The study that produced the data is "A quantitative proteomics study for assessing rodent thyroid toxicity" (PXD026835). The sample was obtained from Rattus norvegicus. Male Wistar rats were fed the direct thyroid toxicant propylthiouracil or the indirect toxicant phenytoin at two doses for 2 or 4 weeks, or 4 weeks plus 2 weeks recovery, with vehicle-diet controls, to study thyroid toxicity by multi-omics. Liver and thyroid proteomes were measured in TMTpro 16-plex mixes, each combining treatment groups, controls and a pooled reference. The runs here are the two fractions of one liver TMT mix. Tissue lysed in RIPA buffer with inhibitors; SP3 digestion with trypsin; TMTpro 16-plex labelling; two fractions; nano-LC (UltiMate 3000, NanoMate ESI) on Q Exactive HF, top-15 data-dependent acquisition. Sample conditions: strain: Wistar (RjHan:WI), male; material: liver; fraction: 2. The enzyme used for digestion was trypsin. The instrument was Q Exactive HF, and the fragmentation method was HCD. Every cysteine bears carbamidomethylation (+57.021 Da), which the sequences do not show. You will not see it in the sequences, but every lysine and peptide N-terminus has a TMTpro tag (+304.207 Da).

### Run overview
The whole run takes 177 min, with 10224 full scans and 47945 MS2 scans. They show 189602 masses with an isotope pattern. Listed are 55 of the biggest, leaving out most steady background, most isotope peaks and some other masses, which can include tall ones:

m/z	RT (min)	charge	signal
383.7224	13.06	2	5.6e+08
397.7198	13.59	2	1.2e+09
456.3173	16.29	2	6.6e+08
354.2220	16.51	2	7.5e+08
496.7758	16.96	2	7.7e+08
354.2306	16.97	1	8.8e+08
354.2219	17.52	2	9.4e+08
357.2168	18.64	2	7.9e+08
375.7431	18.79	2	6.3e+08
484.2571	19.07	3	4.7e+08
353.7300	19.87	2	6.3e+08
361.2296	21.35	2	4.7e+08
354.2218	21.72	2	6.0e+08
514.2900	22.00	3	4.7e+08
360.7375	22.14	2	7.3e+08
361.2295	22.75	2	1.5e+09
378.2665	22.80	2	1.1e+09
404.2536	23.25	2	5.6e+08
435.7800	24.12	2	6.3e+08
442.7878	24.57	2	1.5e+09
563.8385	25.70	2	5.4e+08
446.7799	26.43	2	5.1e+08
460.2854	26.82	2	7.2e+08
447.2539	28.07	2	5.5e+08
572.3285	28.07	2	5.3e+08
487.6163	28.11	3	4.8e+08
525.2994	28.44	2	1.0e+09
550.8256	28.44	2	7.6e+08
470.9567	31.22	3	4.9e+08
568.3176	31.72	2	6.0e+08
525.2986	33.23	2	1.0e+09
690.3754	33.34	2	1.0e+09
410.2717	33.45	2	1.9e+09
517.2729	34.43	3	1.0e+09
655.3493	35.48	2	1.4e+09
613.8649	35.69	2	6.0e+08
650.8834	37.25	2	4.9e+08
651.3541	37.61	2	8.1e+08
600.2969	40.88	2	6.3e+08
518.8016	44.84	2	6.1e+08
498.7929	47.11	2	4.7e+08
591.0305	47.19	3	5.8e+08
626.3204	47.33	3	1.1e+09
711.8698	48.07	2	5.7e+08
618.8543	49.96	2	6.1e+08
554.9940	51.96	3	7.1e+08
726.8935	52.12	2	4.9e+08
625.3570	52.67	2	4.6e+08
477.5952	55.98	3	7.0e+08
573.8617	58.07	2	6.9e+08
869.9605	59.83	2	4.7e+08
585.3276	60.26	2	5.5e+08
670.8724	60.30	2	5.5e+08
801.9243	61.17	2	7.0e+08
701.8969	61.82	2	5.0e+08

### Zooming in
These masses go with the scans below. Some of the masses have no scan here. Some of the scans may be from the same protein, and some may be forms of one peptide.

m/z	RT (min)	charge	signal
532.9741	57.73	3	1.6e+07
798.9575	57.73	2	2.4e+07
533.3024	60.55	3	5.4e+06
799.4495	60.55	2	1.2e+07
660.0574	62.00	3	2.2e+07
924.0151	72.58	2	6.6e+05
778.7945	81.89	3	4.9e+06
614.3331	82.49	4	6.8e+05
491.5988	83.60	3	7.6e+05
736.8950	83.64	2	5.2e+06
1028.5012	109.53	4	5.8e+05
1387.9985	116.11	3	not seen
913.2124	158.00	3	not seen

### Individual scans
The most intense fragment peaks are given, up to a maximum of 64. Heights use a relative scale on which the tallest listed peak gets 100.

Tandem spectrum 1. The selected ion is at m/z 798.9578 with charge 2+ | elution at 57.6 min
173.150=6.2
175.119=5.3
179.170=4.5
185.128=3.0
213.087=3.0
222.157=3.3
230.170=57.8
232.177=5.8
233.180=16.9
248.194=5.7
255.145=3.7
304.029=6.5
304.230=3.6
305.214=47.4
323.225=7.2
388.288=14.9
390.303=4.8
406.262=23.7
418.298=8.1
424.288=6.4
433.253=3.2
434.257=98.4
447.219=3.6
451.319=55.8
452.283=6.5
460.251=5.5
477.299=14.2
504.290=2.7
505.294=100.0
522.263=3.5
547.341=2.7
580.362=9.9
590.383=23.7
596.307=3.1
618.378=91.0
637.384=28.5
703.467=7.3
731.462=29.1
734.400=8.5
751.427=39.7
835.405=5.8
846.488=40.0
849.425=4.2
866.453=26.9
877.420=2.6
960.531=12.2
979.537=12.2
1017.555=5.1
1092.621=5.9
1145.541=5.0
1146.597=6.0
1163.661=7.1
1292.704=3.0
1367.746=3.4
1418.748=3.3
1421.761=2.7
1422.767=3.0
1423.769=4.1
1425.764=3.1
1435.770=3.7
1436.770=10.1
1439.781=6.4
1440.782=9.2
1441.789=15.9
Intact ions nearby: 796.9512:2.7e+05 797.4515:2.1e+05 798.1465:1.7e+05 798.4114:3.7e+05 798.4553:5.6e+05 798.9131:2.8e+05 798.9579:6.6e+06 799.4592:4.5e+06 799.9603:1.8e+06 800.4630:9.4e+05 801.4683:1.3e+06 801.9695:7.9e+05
Ranking: {"EALIDNGEK": 0.99}
From: Cytochrome P450 2C7 (Cyp2c7, P05179)
Peaks accounted for: int(AL) 185.128 | whole tag 305.214 | a1 406.262 | b1 434.257 | y1 451.319 | a2 477.299 | b2 505.294 | y2 580.362 | a3 590.383 | b3 618.378 | y3 637.384 | a4 703.467 | b4 731.462 | y4-NH3 734.400 | y4 751.427 | b5 846.488 | y5-NH3 849.425 | y5 866.453 | b6 960.531 | y6 979.537 | b7 1017.555 | y7 1092.621 | b8 1146.597 | y8 1163.661

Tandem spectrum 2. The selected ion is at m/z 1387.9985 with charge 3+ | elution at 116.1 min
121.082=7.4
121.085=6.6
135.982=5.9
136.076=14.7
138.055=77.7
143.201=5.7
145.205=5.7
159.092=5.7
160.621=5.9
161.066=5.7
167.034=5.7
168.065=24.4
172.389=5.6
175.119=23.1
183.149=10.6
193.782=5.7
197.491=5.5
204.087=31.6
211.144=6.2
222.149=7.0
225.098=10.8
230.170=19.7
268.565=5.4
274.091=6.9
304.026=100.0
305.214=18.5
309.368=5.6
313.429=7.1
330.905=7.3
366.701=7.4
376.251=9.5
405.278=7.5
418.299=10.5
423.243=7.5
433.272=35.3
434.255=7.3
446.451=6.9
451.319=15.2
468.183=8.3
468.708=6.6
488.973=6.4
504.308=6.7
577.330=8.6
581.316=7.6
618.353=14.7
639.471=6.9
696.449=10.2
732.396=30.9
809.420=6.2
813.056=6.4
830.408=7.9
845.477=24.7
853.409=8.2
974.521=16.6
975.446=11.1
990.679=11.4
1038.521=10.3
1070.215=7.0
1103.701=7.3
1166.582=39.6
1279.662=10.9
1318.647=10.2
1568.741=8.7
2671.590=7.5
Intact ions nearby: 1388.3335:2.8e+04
Ranking: {"QANNIEQSEYSHEN[Deamidated]LTCSIMDLIGAGTATMSTTLR": 0.65, "QANNIEQSEYSHENLTCSIMDLIGAGTATMSTTLR selected as M+1": 0.25}
A deamidated peptide is hard to tell from a heavier isotope of the unmodified one.
From: a variant or close relative of Cytochrome P450 2C7 (Cyp2c7, P05179)
Peaks accounted for (top candidate): imm(Y) 136.076 | y1 175.119 | whole tag 305.214 | a1 405.278 | b1 433.272 | b2 504.308 | y5 577.330 | b3 618.353 | b4 732.396 | y7 809.420 | b5 845.477 | b12²⁺ 853.409 | b6 974.521 | b14²⁺ 975.446 | y10 1038.521 | y12 1166.582 | y13 1279.662 | b9 1318.647 | b11 1568.741

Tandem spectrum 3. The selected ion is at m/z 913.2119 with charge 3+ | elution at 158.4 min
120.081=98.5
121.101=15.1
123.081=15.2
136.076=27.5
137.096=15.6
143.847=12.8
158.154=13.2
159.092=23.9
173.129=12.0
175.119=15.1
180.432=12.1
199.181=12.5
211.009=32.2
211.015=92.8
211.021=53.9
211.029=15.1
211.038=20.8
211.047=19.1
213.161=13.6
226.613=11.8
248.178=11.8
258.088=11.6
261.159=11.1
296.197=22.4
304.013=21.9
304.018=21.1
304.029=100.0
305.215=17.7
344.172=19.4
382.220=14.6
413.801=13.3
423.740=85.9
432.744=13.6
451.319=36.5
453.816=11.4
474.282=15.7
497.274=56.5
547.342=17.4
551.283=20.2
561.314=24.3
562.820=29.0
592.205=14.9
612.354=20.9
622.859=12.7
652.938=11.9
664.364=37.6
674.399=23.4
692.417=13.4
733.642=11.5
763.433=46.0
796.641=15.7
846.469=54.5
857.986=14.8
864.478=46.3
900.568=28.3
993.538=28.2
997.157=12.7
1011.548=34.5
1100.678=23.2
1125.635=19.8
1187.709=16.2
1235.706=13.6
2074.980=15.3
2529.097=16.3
Ranking: {"MDLVTFLVLTLSSLILLSLWR": 0.99}
From: Cytochrome P450 2C7 (Cyp2c7, P05179)
Peaks accounted for: imm(F) 120.081 | imm(W) 159.092 | y1 175.119 | whole tag 305.215 | y2-NH3 344.172 | y3 474.282 | b2 551.283 | y4 561.314 | b3 664.364 | y5 674.399 | y12-H2O²⁺ 692.417 | b4 763.433 | b5-H2O 846.469 | b5 864.478 | y7 900.568 | b6-H2O 993.538 | b6 1011.548 | y9 1100.678 | y10 1187.709

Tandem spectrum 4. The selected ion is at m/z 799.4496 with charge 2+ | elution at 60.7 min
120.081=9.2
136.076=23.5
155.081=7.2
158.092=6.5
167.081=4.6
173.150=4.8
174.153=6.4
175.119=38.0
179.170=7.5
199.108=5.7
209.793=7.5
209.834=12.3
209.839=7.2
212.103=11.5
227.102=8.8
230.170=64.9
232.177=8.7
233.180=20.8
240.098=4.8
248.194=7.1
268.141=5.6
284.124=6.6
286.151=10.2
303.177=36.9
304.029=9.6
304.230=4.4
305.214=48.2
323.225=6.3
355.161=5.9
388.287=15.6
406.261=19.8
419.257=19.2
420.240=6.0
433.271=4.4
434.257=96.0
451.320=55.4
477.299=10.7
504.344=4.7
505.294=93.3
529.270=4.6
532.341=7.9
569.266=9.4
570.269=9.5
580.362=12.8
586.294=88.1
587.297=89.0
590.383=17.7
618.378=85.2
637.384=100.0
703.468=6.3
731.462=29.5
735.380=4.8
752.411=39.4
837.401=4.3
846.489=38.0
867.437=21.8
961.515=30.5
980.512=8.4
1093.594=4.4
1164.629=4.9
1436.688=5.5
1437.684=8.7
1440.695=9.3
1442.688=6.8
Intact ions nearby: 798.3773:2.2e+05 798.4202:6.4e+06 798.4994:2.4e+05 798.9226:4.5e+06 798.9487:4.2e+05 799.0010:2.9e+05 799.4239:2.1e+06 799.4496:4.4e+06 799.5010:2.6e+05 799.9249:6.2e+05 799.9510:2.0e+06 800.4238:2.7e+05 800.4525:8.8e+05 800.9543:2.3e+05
Compared with scan 1, this peptide measures about 0.98 Da heavier. The peaks in common include that scan's b1, b2, b3, b4, b5, y1, y2 and y3. Moved by the same mass: that scan's b6 to 961.515, y4 to 752.411, y5 to 867.437, y6 to 980.512.
Ranking: {"EALIDN[Deamidated]GEK": 0.99}
From: Cytochrome P450 2C7 (Cyp2c7, P05179)
Peaks accounted for: whole tag 305.214 | a1 406.261 | b1 434.257 | y1 451.320 | a2 477.299 | b2 505.294 | y2 580.362 | a3 590.383 | b3 618.378 | y3 637.384 | a4 703.468 | b4 731.462 | y4-NH3 735.380 | y4 752.411 | b5 846.489 | y5 867.437 | b6 961.515 | y6 980.512

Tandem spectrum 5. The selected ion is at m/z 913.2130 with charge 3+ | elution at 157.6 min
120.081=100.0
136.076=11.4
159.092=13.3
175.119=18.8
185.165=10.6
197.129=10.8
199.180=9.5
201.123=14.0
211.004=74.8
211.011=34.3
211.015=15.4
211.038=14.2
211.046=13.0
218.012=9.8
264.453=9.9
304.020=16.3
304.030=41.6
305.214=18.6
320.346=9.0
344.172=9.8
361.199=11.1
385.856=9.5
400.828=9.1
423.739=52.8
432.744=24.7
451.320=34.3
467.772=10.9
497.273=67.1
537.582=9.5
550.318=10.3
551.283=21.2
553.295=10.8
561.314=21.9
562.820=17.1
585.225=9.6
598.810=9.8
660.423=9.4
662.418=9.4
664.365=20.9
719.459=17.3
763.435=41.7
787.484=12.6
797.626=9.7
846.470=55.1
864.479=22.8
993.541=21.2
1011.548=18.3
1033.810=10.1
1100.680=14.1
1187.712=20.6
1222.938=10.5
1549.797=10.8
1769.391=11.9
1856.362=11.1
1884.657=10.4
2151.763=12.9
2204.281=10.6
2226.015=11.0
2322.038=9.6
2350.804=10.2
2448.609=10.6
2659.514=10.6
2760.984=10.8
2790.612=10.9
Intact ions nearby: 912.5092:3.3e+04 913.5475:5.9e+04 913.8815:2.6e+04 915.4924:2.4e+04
Same precursor as scan 3. Recurring here: scan 3's b3, b4, b5, b6, y1, y4, y9 and y10.
Ranking: {"MDLVTFLVLTLSSLILLSLWR": 0.99}
From: Cytochrome P450 2C7 (Cyp2c7, P05179)
Peaks accounted for: imm(F) 120.081 | imm(W) 159.092 | y1 175.119 | whole tag 305.214 | y2-NH3 344.172 | y2 361.199 | b2 551.283 | y4 561.314 | b3 664.365 | b4 763.435 | y6 787.484 | b5-H2O 846.470 | b5 864.479 | b6-H2O 993.541 | b6 1011.548 | y9 1100.680 | y10 1187.712

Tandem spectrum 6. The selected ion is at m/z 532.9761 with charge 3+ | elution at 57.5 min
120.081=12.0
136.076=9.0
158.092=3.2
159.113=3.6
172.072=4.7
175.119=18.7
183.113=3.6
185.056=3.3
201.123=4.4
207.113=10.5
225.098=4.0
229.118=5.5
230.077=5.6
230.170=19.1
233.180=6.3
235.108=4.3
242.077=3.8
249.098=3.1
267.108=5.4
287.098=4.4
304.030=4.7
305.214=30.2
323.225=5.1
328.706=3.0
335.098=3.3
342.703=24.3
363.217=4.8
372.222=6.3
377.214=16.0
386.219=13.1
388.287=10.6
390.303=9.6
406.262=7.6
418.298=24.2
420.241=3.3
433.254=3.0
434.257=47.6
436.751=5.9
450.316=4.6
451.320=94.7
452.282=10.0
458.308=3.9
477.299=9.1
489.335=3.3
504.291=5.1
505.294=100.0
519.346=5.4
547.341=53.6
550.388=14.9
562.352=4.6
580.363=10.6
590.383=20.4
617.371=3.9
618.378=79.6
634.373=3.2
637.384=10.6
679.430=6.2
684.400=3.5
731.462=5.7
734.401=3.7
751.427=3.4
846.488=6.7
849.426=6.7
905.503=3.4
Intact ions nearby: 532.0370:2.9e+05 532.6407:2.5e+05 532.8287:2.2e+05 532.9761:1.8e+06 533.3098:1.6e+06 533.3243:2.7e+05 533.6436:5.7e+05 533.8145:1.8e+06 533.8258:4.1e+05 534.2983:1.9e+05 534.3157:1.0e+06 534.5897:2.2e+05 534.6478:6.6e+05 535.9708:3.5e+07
The same neutral mass as scan 1, at another charge and at about the same time. Shared peaks include scan 1's b2, b3, b4, b5, y1, y2, y3 and y4.
Ranking: {"EALIDNGEK": 0.99}
From: Cytochrome P450 2C7 (Cyp2c7, P05179)
Peaks accounted for: int(NG) 172.072 | int(ID-CO) 201.123 | int(ID) 229.118 | int(DN) 230.077 | int(DNG) 287.098 | whole tag 305.214 | a1 406.262 | b1 434.257 | y1 451.320 | a2 477.299 | b2 505.294 | y2-H2O 562.352 | y2 580.363 | a3 590.383 | b3 618.378 | y3 637.384 | b4 731.462 | y4-NH3 734.401 | y4 751.427 | b5 846.488 | y5-NH3 849.426

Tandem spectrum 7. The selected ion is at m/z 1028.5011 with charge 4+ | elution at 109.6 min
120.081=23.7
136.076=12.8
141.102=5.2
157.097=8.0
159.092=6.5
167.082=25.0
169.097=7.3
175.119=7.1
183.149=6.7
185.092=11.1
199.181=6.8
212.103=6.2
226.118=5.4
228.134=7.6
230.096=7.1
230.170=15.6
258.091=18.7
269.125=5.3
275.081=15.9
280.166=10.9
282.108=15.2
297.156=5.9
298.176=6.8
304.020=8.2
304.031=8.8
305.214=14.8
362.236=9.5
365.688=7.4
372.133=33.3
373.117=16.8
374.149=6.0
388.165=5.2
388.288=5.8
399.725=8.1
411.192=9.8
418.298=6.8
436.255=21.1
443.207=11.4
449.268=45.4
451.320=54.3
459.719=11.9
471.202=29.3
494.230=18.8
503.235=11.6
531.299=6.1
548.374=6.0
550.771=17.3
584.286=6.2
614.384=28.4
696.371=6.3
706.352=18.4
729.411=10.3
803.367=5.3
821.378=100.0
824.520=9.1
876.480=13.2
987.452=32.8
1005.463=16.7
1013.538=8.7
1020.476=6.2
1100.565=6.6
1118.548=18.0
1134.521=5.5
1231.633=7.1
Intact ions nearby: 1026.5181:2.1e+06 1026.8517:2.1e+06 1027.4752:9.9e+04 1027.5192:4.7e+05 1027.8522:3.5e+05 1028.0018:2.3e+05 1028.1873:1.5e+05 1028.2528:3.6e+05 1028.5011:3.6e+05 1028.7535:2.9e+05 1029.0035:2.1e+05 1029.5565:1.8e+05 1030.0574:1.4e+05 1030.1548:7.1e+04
Ranking: {"GSPCDPSLILNCAPCN[Deamidated]VICSITFQSHFDYK selected as M+1": 0.35, "GSPCDPSLILN[Deamidated]CAPCNVICSITFQSHFDYK selected as M+1": 0.35, "GSPCDPSLILNCAPCNVICSITFQSHFDYK selected as M+2": 0.15, "GSPCDPSLILNCAPCNVICSITFQ[Deamidated]SHFDYK selected as M+1": 0.05}
A deamidated peptide is hard to tell from a heavier isotope of the unmodified one.
From: a variant or close relative of Cytochrome P450 2C7 (Cyp2c7, P05179)
Peaks accounted for (top candidate): imm(F) 120.081 | imm(Y) 136.076 | int(AP-CO) 141.102 | int(SP-CO) 157.097 | int(SP-H2O) 167.082 | int(AP) 169.097 | int(SP) 185.092 | int(LN) 228.134 | int(PC-CO) 230.096 | int(PC) 258.091 | int(NC) 275.081 | int(PSL-H2O) 280.166 | int(PSL) 298.176 | whole tag 305.214 | b1 362.236 | int(PCD) 373.117 | int(LNC) 388.165 | b2 449.268 | y1 451.320 | y2 614.384 | b4 706.352 | y3 729.411 | b5-H2O 803.367 | b5 821.378 | y4 876.480 | b7-H2O 987.452 | b7 1005.463 | y5 1013.538 | y6 1100.565 | b8 1118.548 | b9 1231.633

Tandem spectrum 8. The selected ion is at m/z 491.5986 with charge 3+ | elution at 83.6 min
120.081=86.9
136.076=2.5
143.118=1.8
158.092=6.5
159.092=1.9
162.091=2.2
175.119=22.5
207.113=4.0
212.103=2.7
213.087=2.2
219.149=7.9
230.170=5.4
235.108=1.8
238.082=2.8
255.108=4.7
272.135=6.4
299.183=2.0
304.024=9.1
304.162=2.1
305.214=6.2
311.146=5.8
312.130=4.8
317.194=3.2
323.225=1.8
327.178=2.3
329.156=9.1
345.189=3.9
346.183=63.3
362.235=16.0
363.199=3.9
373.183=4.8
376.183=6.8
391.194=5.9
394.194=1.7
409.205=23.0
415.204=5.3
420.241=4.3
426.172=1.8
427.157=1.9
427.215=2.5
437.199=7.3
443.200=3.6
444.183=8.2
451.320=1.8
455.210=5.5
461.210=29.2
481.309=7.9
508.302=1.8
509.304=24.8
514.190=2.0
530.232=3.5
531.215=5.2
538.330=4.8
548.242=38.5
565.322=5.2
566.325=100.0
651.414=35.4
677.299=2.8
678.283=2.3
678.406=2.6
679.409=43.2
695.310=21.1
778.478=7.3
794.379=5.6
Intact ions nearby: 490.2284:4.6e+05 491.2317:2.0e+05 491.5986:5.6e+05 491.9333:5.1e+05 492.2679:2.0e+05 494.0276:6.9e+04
Ranking: {"GFGIVFSN[Deamidated]GNR": 0.99}
From: Cytochrome P450 2C7 (Cyp2c7, P05179)
Peaks accounted for: imm(F) 120.081 | y1-NH3 158.092 | y1 175.119 | int(FS-CO) 207.113 | int(FS) 235.108 | y2-NH3 272.135 | whole tag 305.214 | y3-NH3 329.156 | y3 346.183 | b1 362.235 | y4-H2O 443.200 | y4-NH3 444.183 | y4 461.210 | a2 481.309 | b2 509.304 | y5-H2O 530.232 | y5-NH3 531.215 | a3 538.330 | y5 548.242 | b3 566.325 | a4 651.414 | y6-H2O 677.299 | y6-NH3 678.283 | b4 679.409 | y6 695.310 | b5 778.478 | y7 794.379

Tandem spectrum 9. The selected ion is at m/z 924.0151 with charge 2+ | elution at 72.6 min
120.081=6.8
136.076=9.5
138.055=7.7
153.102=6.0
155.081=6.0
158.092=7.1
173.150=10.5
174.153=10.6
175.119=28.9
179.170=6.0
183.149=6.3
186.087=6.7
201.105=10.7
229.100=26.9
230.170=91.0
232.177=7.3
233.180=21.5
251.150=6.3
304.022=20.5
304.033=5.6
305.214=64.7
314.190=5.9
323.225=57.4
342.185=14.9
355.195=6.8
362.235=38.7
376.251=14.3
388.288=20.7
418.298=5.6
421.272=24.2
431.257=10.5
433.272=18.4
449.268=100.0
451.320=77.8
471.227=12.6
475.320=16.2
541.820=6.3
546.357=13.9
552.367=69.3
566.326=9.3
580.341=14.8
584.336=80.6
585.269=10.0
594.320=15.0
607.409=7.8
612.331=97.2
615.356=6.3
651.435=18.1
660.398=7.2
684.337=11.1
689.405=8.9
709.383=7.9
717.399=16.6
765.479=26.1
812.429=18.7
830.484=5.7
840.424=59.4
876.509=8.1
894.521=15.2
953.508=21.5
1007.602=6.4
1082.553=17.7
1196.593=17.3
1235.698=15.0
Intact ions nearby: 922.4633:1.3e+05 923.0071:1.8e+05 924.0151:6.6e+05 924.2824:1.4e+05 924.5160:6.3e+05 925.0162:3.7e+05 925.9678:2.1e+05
Ranking: {"GSYPMIENVTK": 0.99}
From: a variant or close relative of Cytochrome P450 2C7 (Cyp2c7, P05179)
Peaks accounted for: imm(Y) 136.076 | int(PM-CO) 201.105 | int(PM) 229.100 | whole tag 305.214 | int(PMI) 342.185 | b1 362.235 | a2 421.272 | b2-H2O 431.257 | b2 449.268 | y1 451.320 | int(PMIE) 471.227 | y2 552.367 | a3 584.336 | int(PMIEN) 585.269 | b3-H2O 594.320 | b3 612.331 | y3 651.435 | int(PMIENV) 684.337 | b4 709.383 | y4 765.479 | a5 812.429 | b5 840.424 | y5-H2O 876.509 | y5 894.521 | b6 953.508 | y6 1007.602 | b7 1082.553 | b8 1196.593 | y8 1235.698

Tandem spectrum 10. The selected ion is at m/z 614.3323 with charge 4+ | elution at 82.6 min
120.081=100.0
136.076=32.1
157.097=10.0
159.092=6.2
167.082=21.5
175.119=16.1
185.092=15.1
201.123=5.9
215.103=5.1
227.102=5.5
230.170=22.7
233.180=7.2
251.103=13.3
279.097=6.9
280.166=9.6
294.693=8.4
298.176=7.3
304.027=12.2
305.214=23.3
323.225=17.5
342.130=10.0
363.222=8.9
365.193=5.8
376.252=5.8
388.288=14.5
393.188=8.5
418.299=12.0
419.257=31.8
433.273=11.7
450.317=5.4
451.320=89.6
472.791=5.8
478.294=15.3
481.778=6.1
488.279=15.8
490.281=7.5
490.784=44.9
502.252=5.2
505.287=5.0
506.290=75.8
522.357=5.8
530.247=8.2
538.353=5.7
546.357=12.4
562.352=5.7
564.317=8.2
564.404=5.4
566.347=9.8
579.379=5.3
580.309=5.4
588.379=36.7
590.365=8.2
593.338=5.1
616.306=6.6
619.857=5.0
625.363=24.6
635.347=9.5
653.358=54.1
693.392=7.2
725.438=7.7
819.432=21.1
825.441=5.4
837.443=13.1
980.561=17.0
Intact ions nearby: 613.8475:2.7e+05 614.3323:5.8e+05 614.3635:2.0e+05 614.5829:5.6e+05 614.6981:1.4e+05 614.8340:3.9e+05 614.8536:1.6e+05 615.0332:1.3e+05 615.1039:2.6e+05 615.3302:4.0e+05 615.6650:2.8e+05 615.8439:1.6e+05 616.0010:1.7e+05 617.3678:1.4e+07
Ranking: {"NSFPSLVDYFPGTHHK": 0.99}
From: a variant or close relative of Cytochrome P450 2C7 (Cyp2c7, P05179)
Peaks accounted for: imm(F) 120.081 | imm(Y) 136.076 | int(PS-CO) 157.097 | int(PS-H2O) 167.082 | int(PS) 185.092 | int(SL) 201.123 | int(VD) 215.103 | int(DY-CO) 251.103 | int(DY) 279.097 | int(PSL-H2O) 280.166 | y2²⁺ 294.693 | int(PSL) 298.176 | whole tag 305.214 | y3²⁺ 363.222 | int(PGTH) 393.188 | b1 419.257 | y1 451.320 | a2 478.294 | y6-H2O²⁺ 481.778 | b2-H2O 488.279 | y6²⁺ 490.784 | b2 506.290 | int(PGTHH) 530.247 | y7²⁺ 564.317 | y2 588.379 | a3 625.363 | b3-H2O 635.347 | b3 653.358 | y3 725.438 | b5-H2O 819.432 | b5 837.443 | y6 980.561

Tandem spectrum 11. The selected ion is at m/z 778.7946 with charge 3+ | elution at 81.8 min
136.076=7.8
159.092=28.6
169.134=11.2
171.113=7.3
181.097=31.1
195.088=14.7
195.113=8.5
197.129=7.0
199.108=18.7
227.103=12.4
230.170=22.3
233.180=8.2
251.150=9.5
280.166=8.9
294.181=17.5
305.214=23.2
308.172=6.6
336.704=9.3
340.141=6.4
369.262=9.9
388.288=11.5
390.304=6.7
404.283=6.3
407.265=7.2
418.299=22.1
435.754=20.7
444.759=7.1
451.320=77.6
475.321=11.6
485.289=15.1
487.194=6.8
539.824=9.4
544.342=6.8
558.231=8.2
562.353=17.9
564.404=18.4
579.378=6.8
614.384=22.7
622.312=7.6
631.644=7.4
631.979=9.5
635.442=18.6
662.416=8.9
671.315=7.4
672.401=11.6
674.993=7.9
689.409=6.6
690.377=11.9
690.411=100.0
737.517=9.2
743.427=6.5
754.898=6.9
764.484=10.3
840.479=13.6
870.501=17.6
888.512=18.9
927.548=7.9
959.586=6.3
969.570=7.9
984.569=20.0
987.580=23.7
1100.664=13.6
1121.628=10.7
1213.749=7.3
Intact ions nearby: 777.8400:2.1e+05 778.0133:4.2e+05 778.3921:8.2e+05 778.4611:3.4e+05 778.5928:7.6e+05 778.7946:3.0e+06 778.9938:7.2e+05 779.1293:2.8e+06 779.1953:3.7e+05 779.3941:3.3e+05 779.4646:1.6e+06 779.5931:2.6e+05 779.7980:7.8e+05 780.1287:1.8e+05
Ranking: {"LGSQPTVILHGYEAIK": 0.99}
From: Cytochrome P450 2C7 (Cyp2c7, P05179)
Peaks accounted for: imm(Y) 136.076 | int(PT-CO) 171.113 | int(PT-H2O) 181.097 | int(HG) 195.088 | int(PT) 199.108 | int(LH) 251.150 | whole tag 305.214 | int(LHG) 308.172 | a1 390.304 | b1 418.299 | y1 451.320 | b2 475.321 | int(HGYE) 487.194 | b3-H2O 544.342 | b3 562.353 | y2 564.404 | y3 635.442 | a4 662.416 | b4-H2O 672.401 | b4 690.411 | y4 764.484 | b6-H2O 870.501 | b6 888.512 | y5 927.548 | a7 959.586 | b7-H2O 969.570 | y6 984.569 | b7 987.580 | b8 1100.664 | y7 1121.628 | b9 1213.749

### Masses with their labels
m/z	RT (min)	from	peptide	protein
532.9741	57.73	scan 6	EALIDNGEK	Cyp2c7
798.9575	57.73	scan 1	EALIDNGEK	Cyp2c7
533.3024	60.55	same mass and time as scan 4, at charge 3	EALIDN[Deamidated]GEK	Cyp2c7
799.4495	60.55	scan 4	EALIDN[Deamidated]GEK	Cyp2c7
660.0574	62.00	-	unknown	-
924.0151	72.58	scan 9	GSYPMIENVTK	a variant or close relative of Cyp2c7
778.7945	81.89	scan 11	LGSQPTVILHGYEAIK	Cyp2c7
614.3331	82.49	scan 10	NSFPSLVDYFPGTHHK	a variant or close relative of Cyp2c7
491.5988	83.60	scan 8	GFGIVFSN[Deamidated]GNR	Cyp2c7
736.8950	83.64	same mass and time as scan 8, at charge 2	GFGIVFSN[Deamidated]GNR	Cyp2c7
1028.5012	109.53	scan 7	GSPCDPSLILNCAPCN[Deamidated]VICSITFQSHFDYK selected as M+1 (uncertain)	a variant or close relative of Cyp2c7
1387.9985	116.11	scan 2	QANNIEQSEYSHEN[Deamidated]LTCSIMDLIGAGTATMSTTLR (uncertain)	a variant or close relative of Cyp2c7
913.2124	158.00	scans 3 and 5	MDLVTFLVLTLSSLILLSLWR	Cyp2c7

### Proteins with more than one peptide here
- Scans 1, 2, 3, 4, 5, 6, 7, 8, 9, 10 and 11: 8 peptides of Cytochrome P450 2C7 (Cyp2c7, P05179) or of its close relatives.